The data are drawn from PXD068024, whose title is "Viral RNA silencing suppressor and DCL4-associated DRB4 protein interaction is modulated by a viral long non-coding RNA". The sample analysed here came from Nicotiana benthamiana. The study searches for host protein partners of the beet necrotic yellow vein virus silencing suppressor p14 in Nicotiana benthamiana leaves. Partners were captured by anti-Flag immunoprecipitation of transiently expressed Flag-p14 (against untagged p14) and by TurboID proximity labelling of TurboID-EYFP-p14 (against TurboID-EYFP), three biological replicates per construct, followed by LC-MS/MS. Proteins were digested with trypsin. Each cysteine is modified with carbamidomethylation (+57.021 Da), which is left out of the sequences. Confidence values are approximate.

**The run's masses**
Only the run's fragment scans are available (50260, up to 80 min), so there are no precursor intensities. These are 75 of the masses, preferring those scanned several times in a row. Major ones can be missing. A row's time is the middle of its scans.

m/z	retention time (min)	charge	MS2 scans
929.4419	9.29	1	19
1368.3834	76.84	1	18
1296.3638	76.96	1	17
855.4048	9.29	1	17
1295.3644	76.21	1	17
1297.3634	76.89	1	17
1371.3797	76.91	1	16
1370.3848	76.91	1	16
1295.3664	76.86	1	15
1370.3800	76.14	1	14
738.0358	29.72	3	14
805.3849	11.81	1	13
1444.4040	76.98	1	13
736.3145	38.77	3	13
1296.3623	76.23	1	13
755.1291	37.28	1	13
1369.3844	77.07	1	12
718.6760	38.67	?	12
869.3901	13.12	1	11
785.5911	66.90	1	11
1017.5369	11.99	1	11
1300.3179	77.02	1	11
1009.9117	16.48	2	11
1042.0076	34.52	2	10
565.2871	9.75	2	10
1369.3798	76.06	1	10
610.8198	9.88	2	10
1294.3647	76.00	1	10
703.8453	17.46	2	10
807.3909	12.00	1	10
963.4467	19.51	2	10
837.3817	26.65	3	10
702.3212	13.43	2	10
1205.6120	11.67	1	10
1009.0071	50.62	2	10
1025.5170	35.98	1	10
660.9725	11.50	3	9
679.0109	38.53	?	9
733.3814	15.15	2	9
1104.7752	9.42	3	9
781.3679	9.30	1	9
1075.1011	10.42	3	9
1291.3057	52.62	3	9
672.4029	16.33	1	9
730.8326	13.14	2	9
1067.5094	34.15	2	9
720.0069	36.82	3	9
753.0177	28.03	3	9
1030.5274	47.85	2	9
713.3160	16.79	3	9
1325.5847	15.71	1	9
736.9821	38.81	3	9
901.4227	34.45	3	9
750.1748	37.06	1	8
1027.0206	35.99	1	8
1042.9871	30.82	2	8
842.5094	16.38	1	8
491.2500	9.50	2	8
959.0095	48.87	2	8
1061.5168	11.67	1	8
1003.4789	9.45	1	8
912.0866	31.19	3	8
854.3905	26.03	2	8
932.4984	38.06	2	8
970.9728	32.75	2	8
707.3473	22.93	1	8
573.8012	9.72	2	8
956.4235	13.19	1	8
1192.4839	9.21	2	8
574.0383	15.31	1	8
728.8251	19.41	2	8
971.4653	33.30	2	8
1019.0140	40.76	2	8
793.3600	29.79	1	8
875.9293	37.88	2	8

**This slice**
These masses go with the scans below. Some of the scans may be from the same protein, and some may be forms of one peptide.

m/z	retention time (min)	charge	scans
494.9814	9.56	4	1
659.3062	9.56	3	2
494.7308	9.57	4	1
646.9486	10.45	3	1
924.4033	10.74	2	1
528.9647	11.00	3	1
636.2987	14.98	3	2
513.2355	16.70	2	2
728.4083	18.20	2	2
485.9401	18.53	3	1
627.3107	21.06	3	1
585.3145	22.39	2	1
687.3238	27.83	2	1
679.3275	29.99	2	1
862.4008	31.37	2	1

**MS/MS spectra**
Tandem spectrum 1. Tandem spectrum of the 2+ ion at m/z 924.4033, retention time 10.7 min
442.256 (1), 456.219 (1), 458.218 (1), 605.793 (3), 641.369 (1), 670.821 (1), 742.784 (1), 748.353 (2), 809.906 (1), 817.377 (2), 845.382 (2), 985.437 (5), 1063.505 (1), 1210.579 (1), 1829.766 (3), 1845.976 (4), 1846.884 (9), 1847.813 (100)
Potential peptides:
#1 SEYEEPKPEYGSGYGR - 60%
#2 something unlisted - 40%
Source protein: Uncharacterized protein At5g39570-like (LOC107822630, A0A1S4CU65, Nicotiana tabacum), if the peptide is right
Labelled peaks: 605.793 = y11++ | 845.382 = b7-H2O | 985.437 = y9 | 1210.579 = y11 | 1847.813 = precursor

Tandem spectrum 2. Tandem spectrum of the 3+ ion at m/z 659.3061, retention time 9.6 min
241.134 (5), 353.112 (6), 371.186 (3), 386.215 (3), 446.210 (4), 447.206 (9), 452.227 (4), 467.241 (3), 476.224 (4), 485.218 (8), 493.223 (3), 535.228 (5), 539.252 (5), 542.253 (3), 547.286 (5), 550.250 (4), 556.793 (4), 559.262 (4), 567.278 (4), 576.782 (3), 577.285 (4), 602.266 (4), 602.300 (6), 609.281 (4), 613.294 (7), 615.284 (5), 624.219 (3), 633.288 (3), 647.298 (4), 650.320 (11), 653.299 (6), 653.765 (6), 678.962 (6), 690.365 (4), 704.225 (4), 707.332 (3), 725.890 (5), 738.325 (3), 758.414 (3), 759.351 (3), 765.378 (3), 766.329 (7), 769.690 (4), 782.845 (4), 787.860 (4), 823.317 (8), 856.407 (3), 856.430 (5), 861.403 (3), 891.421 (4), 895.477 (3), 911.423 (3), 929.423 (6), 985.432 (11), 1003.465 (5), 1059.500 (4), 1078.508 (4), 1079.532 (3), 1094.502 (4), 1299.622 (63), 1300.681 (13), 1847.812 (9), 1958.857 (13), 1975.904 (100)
Potential peptides:
#1 KSEYEEPKPEYGSGYGR - 90%
Source protein: Uncharacterized protein At5g39570-like (LOC107822630, A0A1S4CU65, Nicotiana tabacum)
Labelled peaks: 452.227 = y4 | 493.223 = y9++ | 539.252 = y5 | 609.281 = b10++ | 653.299 = precursor-H2O+++ | 759.351 = y7 | 766.329 = b6 | 782.845 = b14-NH3++ | 985.432 = y9 | 1847.812 = y16 | 1975.904 = precursor

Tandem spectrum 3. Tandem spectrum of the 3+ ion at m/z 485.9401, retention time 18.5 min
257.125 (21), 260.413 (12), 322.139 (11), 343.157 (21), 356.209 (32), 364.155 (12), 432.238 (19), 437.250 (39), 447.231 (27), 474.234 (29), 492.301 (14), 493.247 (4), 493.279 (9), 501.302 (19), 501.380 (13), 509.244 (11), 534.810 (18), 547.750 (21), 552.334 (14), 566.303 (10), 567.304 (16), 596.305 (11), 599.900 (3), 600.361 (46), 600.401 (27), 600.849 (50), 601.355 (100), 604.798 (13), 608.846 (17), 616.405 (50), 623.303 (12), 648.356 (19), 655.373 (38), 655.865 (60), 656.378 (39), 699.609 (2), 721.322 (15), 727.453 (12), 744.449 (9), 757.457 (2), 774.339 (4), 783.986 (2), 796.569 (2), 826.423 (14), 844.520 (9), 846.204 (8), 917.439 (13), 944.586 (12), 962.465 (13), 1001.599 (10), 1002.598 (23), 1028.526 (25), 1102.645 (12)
Potential peptides:
#1 GAQPTGTVQDILKK - 99%
Source protein: Small ribosomal subunit protein bS16c (rps16, Q3C1G1, Nicotiana sylvestris)
Labelled peaks: 257.125 = b3 | 492.301 = y9-H2O++ | 501.302 = y9++ | 501.380 = y4 | 600.361 = y11++ | 616.405 = y5 | 655.373 = y12-H2O++ | 655.865 = y12-NH3++ | 744.449 = y6 | 944.586 = y8 | 1001.599 = y9 | 1102.645 = y10

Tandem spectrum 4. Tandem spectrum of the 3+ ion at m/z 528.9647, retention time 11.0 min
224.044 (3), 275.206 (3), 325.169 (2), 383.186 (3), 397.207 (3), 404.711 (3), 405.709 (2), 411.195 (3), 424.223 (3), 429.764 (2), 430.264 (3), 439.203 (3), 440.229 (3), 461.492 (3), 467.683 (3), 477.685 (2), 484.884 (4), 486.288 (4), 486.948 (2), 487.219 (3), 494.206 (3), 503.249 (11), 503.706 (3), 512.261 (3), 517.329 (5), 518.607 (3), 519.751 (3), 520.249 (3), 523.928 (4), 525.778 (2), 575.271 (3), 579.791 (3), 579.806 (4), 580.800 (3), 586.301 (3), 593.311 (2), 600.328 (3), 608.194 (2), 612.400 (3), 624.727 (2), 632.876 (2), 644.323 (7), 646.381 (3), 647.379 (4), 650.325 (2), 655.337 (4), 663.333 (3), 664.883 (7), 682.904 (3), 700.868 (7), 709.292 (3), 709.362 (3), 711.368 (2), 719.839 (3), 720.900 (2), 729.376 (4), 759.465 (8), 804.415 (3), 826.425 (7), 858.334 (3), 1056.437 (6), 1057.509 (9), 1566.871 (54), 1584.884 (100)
Potential peptides:
#1 EKKPEDVIELEKK - 90%
Source protein: Ultraviolet-B receptor UVR8 (LOC107783627, A0A1S3Z7C2, Nicotiana tabacum)
Labelled peaks: 275.206 = y2 | 404.711 = b7-H2O++ | 429.764 = y7++ | 517.329 = y4 | 525.778 = b9-H2O++ | 600.328 = y10++ | 646.381 = y5 | 709.362 = b6-H2O | 711.368 = b12-NH3++ | 759.465 = y6 | 826.425 = b7 | 1584.884 = precursor

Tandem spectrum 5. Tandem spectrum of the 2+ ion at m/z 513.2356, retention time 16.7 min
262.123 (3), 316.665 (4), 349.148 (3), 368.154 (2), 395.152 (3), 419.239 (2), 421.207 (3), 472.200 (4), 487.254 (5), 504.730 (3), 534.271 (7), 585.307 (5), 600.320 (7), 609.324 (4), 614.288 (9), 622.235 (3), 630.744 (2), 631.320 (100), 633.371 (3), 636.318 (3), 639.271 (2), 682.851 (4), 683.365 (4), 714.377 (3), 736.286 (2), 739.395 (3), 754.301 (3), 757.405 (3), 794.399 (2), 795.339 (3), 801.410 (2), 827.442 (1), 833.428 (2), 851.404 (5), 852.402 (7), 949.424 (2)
Potential peptides:
#1 SSGYPDFPR - 99%
Source protein: Heterogeneous nuclear ribonucleoprotein R-like isoform X1 (LOC104213308, A0A1U7VGV6, Nicotiana sylvestris)
Labelled peaks: 395.152 = b4 | 419.239 = y3 | 504.730 = precursor-NH3++ | 534.271 = y4 | 614.288 = y5-NH3 | 631.320 = y5 | 736.286 = b7-H2O | 754.301 = b7 | 794.399 = y6 | 851.404 = y7

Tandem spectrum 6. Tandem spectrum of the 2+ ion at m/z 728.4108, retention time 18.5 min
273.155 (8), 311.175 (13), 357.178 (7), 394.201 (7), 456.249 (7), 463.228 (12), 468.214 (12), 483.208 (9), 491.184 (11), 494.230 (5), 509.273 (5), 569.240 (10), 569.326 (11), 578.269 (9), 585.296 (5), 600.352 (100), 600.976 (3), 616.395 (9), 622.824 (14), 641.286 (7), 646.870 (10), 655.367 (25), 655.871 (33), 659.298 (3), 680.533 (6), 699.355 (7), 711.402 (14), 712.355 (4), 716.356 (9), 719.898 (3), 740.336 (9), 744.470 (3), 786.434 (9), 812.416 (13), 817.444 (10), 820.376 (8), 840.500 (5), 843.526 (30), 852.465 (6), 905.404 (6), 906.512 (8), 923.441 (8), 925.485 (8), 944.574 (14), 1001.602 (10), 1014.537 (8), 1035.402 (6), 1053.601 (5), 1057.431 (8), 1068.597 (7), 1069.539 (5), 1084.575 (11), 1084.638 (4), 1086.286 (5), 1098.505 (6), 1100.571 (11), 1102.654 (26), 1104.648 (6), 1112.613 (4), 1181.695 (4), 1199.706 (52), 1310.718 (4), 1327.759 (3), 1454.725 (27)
Same neutral mass as scan 3, in a different charge state and at about the same time. The peaks in common include scan 3's y5, y8, y9, y10 and y11++.
Potential peptides:
#1 GAQPTGTVQDILKK - 99%
Source protein: Small ribosomal subunit protein bS16c (rps16, Q3C1G1, Nicotiana sylvestris)
Labelled peaks: 357.178 = int(QDI) | 456.249 = int(VQDI) | 494.230 = b6-H2O | 600.352 = y11++ | 616.395 = y5 | 655.367 = b13++ | 655.871 = y12-NH3++ | 712.355 = b8 | 719.898 = precursor-NH3++ | 744.470 = y6 | 843.526 = y7 | 944.574 = y8 | 1001.602 = y9 | 1084.638 = y10-H2O | 1102.654 = y10 | 1181.695 = y11-H2O | 1199.706 = y11 | 1310.718 = y12-NH3 | 1327.759 = y12

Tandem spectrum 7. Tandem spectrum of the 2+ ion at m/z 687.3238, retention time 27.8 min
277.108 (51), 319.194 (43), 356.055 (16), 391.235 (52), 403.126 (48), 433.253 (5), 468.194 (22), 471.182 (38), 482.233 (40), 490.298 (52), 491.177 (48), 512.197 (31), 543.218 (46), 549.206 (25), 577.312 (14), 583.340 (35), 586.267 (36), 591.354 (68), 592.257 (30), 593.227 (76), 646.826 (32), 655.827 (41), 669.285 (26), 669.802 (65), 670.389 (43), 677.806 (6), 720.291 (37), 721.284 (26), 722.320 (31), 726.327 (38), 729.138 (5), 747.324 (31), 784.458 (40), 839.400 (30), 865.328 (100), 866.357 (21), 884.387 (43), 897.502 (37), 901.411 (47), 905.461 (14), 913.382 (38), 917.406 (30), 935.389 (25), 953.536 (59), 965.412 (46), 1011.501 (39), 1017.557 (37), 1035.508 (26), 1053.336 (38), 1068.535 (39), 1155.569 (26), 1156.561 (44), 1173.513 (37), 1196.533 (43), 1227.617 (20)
Potential peptides:
#1 M[Oxidation]ASGDASFTVPFK - 99%
Source protein: Probable protein arginine N-methyltransferase 1 (LOC104247870, A0A1U7YU33, Nicotiana sylvestris)
Labelled peaks: 391.235 = y3 | 490.298 = y4 | 549.206 = b6 | 591.354 = y5 | 965.412 = b10-H2O | 1011.501 = y9 | 1068.535 = y10 | 1155.569 = y11

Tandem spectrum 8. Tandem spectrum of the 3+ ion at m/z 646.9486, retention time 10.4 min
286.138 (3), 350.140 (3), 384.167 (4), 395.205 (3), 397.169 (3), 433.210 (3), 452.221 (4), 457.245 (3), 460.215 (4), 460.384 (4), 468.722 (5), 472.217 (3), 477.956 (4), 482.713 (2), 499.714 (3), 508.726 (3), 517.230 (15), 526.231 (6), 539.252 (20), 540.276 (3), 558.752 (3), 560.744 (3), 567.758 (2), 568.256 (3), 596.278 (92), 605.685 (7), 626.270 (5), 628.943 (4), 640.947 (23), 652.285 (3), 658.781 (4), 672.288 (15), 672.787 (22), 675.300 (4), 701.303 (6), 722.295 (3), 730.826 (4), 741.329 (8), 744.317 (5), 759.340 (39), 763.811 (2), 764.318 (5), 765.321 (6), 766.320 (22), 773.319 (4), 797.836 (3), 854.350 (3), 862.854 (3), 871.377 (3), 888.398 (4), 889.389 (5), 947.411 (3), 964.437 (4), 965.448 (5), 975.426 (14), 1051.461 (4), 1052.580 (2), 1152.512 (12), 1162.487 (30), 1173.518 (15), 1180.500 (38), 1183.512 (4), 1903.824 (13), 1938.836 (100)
Potential peptides:
#1 KSEYEEPTSEYGSGYGR - 99%
Source protein: Uncharacterized protein At5g39570-like (LOC107822630, A0A1S4CU65, Nicotiana tabacum)
Labelled peaks: 286.138 = int(PTS) | 395.205 = y3 | 452.221 = y4 | 482.713 = b8++ | 517.230 = b9-H2O++ | 526.231 = b9++ | 539.252 = y5 | 596.278 = y6 | 640.947 = precursor-H2O+++ | 672.288 = b11++ | 672.787 = b11++ M+1 | 741.329 = y7-H2O | 744.317 = b13++ | 759.340 = y7 | 763.811 = b14-H2O++ | 764.318 = b14-NH3++ | 766.320 = b6 | 797.836 = y14++ | 854.350 = b15++ | 888.398 = y8 | 947.411 = b8-NH3 | 964.437 = b8 | 965.448 = b8 M+1 | 975.426 = y9 | 1051.461 = b9 | 1152.512 = a10 | 1162.487 = b10-H2O | 1173.518 = y11 | 1180.500 = b10 | 1938.836 = precursor

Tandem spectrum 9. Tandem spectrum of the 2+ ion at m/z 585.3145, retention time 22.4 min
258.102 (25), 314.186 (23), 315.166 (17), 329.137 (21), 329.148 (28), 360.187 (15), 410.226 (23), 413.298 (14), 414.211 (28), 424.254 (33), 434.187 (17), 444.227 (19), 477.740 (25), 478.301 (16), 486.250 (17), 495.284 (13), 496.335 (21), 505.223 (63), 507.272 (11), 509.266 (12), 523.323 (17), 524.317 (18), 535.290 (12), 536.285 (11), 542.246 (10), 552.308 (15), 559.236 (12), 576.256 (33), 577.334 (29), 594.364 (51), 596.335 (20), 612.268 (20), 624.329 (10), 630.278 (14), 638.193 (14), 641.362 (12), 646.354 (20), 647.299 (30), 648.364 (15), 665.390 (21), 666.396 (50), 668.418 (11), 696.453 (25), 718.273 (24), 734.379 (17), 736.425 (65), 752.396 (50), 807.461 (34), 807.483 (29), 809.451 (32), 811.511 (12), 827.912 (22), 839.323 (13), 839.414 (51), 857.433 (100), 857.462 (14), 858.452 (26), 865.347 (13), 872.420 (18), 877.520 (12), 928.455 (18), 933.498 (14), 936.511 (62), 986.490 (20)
Potential peptides:
#1 ALQPLAAAAEQS - 99%
Source protein: ATP-dependent Clp protease proteolytic subunit (LOC107809867, A0A1S4BMH5, Nicotiana tabacum)
Labelled peaks: 424.254 = int(PLAAA) | 434.187 = y4 | 505.223 = y5 | 523.323 = b5 | 559.236 = y6-NH3 | 576.256 = y6 | 577.334 = b6-NH3 | 594.364 = b6 | 630.278 = y7-NH3 | 647.299 = y7 | 648.364 = b7-NH3 | 665.390 = b7 | 736.425 = b8 | 807.483 = b9 | 839.414 = y9-H2O | 857.433 = y9 | 936.511 = b10

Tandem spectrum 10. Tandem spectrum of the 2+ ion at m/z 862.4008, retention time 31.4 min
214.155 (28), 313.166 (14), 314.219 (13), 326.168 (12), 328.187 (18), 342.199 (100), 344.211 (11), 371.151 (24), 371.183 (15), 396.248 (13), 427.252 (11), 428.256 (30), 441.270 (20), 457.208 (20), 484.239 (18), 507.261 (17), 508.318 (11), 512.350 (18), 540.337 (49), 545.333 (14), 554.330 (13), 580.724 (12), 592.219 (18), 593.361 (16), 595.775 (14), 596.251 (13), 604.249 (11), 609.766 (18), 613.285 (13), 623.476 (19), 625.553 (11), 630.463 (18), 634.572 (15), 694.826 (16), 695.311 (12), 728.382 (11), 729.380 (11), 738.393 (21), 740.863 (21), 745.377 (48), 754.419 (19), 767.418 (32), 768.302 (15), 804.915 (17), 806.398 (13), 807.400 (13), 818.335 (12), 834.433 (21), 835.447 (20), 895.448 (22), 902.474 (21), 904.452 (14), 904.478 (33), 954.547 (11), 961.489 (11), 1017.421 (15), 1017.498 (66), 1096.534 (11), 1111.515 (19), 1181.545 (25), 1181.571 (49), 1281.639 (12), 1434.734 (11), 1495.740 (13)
Potential peptides:
#1 [Acetyl]-AEQLESEESGNLFTK - 40%
#2 something unlisted - 60%
Source protein: Ultraviolet-B receptor UVR8 (LOC107783627, A0A1S3Z7C2, Nicotiana tabacum), if the peptide is right
Labelled peaks: 371.151 = b3 | 484.239 = b4 | 508.318 = y4 | 596.251 = b5-NH3 | 613.285 = b5 | 895.448 = y8 | 1111.515 = y10

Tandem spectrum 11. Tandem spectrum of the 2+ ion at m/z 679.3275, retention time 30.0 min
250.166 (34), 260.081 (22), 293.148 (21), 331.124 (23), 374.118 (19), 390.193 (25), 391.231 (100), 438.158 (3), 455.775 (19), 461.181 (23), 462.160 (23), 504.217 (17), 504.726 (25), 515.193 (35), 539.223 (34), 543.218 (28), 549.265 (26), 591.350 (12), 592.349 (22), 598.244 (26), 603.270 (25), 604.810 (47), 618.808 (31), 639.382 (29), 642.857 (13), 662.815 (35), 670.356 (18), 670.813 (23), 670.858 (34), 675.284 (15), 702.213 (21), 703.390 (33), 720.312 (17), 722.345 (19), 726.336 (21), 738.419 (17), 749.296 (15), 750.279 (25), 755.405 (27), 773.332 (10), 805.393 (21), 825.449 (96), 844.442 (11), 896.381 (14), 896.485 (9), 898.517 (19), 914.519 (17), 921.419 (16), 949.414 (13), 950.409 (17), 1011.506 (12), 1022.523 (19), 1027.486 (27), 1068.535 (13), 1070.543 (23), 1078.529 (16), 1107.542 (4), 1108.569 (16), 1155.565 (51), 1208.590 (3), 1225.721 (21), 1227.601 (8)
Against scan 7, this peptide measures about 15.99 Da lighter. Shared peaks include that scan's y3, y5, y9, y10 and y11.
Potential peptides:
#1 MASGDASFTVPFK - 99%
Source protein: Probable protein arginine N-methyltransferase 1 (LOC104247870, A0A1U7YU33, Nicotiana sylvestris)
Labelled peaks: 331.124 = int(ASGD) | 391.231 = y3 | 462.160 = b5 | 515.193 = b6-H2O | 591.350 = y5 | 604.810 = y12-H2O++ | 670.813 = precursor-NH3++ | 738.419 = y6 | 749.296 = b8-H2O | 825.449 = y7 | 896.485 = y8 | 949.414 = b10-H2O | 1011.506 = y9 | 1068.535 = y10 | 1155.565 = y11 | 1208.590 = y12-H2O

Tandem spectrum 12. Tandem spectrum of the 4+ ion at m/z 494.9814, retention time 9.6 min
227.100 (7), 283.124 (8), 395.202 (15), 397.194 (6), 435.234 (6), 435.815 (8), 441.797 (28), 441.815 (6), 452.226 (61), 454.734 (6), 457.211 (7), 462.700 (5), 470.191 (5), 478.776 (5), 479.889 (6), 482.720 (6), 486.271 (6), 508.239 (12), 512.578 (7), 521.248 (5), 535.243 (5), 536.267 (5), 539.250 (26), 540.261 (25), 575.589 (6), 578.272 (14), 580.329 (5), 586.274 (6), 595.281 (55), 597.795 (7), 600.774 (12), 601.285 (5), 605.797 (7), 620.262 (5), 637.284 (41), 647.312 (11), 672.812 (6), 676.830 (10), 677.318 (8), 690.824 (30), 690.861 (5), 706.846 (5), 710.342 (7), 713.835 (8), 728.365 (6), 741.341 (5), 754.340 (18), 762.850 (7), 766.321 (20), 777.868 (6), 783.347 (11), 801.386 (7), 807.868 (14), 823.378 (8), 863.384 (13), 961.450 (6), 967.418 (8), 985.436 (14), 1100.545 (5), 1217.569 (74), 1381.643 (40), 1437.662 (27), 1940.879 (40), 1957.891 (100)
Potential peptides:
#1 KSEYEEPKPEYGSGYGR isolated at M+1 - 99%
Source protein: Uncharacterized protein At5g39570-like (LOC107822630, A0A1S4CU65, Nicotiana tabacum)
Labelled peaks: 395.202 = y3 | 452.226 = y4 | 479.889 = b12+++ | 508.239 = b4 | 521.248 = y5-H2O | 539.250 = y5 | 578.272 = y6-H2O | 600.774 = b10-NH3++ | 605.797 = y11++ | 620.262 = b5-NH3 | 637.284 = b5 | 690.824 = b11++ | 741.341 = y7-H2O | 754.340 = b13-NH3++ | 762.850 = b13++ | 766.321 = b6 | 807.868 = y14-NH3++ | 863.384 = b7 | 967.418 = y9-H2O | 985.436 = y9 | 1217.569 = b10 | 1437.662 = b12

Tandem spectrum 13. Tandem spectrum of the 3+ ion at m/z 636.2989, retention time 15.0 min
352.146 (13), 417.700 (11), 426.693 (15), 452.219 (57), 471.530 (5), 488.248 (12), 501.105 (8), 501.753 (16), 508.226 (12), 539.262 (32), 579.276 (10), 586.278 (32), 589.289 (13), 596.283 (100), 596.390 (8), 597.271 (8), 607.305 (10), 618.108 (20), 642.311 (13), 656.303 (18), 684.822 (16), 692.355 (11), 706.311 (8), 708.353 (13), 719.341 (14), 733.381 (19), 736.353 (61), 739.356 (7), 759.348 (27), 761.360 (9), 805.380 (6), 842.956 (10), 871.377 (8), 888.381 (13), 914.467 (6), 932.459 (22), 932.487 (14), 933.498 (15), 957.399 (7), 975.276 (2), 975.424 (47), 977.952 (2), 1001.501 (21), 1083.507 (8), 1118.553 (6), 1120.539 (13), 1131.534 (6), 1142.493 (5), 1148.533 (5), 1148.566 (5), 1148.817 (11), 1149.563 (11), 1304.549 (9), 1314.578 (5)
Potential peptides:
#1 KSEYVEPVSEYGSGYGR - 99%
Source protein: a variant or close relative of Uncharacterized protein At5g39570-like (LOC107822630, A0A1S4CU65, Nicotiana tabacum)
Labelled peaks: 452.219 = y4 | 539.262 = y5 | 586.278 = y11++ | 589.289 = b5-H2O | 596.283 = y6 | 607.305 = b5 | 656.303 = b11++ | 684.822 = b12++ | 708.353 = a6 | 719.341 = b13-H2O++ | 736.353 = b6 | 759.348 = y7 | 888.381 = y8 | 914.467 = b8-H2O | 932.459 = b8 | 957.399 = y9-H2O | 975.424 = y9 | 1001.501 = b9-H2O | 1131.534 = b10-NH3 | 1148.533 = b10

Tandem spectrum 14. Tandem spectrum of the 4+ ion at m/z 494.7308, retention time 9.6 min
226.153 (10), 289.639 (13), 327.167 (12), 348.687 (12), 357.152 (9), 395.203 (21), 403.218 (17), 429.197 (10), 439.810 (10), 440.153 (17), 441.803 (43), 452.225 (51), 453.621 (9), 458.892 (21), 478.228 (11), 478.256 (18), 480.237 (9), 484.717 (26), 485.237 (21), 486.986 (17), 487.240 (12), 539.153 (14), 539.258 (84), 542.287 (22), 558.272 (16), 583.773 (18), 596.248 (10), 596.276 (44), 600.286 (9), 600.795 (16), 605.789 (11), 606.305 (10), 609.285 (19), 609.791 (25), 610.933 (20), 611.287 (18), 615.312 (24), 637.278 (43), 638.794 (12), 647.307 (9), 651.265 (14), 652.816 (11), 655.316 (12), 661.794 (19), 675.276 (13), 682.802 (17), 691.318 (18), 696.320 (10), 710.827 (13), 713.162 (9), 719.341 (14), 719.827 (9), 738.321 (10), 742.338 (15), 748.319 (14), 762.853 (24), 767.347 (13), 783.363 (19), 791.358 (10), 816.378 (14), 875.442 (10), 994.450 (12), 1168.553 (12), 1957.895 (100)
The same neutral mass as scan 2, at another charge and at about the same time. The peaks in common include that scan's b10++, y4 and y5.
Potential peptides:
#1 KSEYEEPKPEYGSGYGR - 99%
Source protein: Uncharacterized protein At5g39570-like (LOC107822630, A0A1S4CU65, Nicotiana tabacum)
Labelled peaks: 289.639 = y6-H2O++ | 327.167 = b3-H2O | 395.203 = y3 | 452.225 = y4 | 484.717 = y9-NH3++ | 487.240 = b8-H2O++ | 539.258 = y5 | 596.276 = y6 | 600.286 = b10-H2O++ | 605.789 = y11++ | 609.285 = b10++ | 609.791 = b10++ M+1 | 615.312 = int(PKPEY) | 637.278 = b5 | 661.794 = y12-NH3++ | 710.827 = b12-NH3++ | 719.341 = b12++ | 748.319 = b6-H2O | 762.853 = b13++ | 791.358 = b14++ | 816.378 = y14++

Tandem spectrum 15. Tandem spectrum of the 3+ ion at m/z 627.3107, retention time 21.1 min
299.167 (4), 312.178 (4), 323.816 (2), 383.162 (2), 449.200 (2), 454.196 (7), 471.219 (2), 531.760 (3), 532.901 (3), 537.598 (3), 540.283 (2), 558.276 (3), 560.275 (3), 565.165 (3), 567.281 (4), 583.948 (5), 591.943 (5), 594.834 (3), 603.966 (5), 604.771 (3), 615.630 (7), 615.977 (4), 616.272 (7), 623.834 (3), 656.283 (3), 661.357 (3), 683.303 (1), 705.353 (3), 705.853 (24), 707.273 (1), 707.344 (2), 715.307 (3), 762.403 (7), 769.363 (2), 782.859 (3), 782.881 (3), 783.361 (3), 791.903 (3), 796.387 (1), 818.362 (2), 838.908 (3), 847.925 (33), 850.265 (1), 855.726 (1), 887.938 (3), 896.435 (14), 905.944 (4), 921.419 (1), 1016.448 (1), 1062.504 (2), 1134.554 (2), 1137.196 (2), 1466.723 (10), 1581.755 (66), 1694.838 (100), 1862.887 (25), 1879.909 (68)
Potential peptides:
#1 ANLN[Deamidated]GYLAYHTGQSLEK - 98%
Source protein: ATP-dependent Clp protease proteolytic subunit (LOC107809867, A0A1S4BMH5, Nicotiana tabacum)
Labelled peaks: 299.167 = b3 | 449.200 = int(LN[Deamidated]GY) | 454.196 = b5-NH3 | 471.219 = b5 | 531.760 = y9++ | 558.276 = y10-H2O++ | 567.281 = y10++ | 616.272 = b6-H2O | 623.834 = y11++ | 661.357 = y6 | 705.353 = y12++ | 762.403 = y7 | 782.859 = y14-NH3++ | 783.361 = y14-NH3++ M+1 | 838.908 = y15-H2O++ | 847.925 = y15++ | 896.435 = y16-NH3++ | 1062.504 = y9 | 1466.723 = y13 | 1581.755 = y14 | 1694.838 = y15 | 1879.909 = precursor

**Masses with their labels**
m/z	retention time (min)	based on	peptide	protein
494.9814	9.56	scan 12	KSEYEEPKPEYGSGYGR isolated at M+1	Uncharacterized protein At5g39570-like (A0A1S4CU65)
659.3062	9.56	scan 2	KSEYEEPKPEYGSGYGR	Uncharacterized protein At5g39570-like (A0A1S4CU65)
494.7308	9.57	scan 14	KSEYEEPKPEYGSGYGR	Uncharacterized protein At5g39570-like (A0A1S4CU65)
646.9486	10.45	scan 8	KSEYEEPTSEYGSGYGR	Uncharacterized protein At5g39570-like (A0A1S4CU65)
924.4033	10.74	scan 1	SEYEEPKPEYGSGYGR (uncertain)	Uncharacterized protein At5g39570-like (A0A1S4CU65), if the peptide is right
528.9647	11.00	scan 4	EKKPEDVIELEKK	Ultraviolet-B receptor UVR8 (A0A1S3Z7C2)
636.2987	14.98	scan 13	KSEYVEPVSEYGSGYGR	a variant or close relative of Uncharacterized protein At5g39570-like (A0A1S4CU65)
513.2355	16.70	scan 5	SSGYPDFPR	Heterogeneous nuclear ribonucleoprotein R-like isoform X1 (A0A1U7VGV6)
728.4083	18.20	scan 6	GAQPTGTVQDILKK	rps16
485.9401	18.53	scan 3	GAQPTGTVQDILKK	rps16
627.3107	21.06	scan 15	ANLN[Deamidated]GYLAYHTGQSLEK	ATP-dependent Clp protease proteolytic subunit (A0A1S4BMH5)
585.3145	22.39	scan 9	ALQPLAAAAEQS	ATP-dependent Clp protease proteolytic subunit (A0A1S4BMH5)
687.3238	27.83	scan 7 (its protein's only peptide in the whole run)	M[Oxidation]ASGDASFTVPFK	Probable protein arginine N-methyltransferase 1 (A0A1U7YU33) (rests on one peptide)
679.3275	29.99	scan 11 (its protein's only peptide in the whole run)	MASGDASFTVPFK	Probable protein arginine N-methyltransferase 1 (A0A1U7YU33) (rests on one peptide)
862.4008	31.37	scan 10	[Acetyl]-AEQLESEESGNLFTK (only a guess)	Ultraviolet-B receptor UVR8 (A0A1S3Z7C2), if the peptide is right

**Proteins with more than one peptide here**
- Scans 2, 8, 12, 13 and 14: 3 peptides of Uncharacterized protein At5g39570-like (LOC107822630, A0A1S4CU65, Nicotiana tabacum) or of its close relatives. Scan 1 may belong here too.
- Scans 9 and 15: 2 peptides of ATP-dependent Clp protease proteolytic subunit (LOC107809867, A0A1S4BMH5, Nicotiana tabacum). These scans cover residues 238-254 and 286-297 of its 297 residues.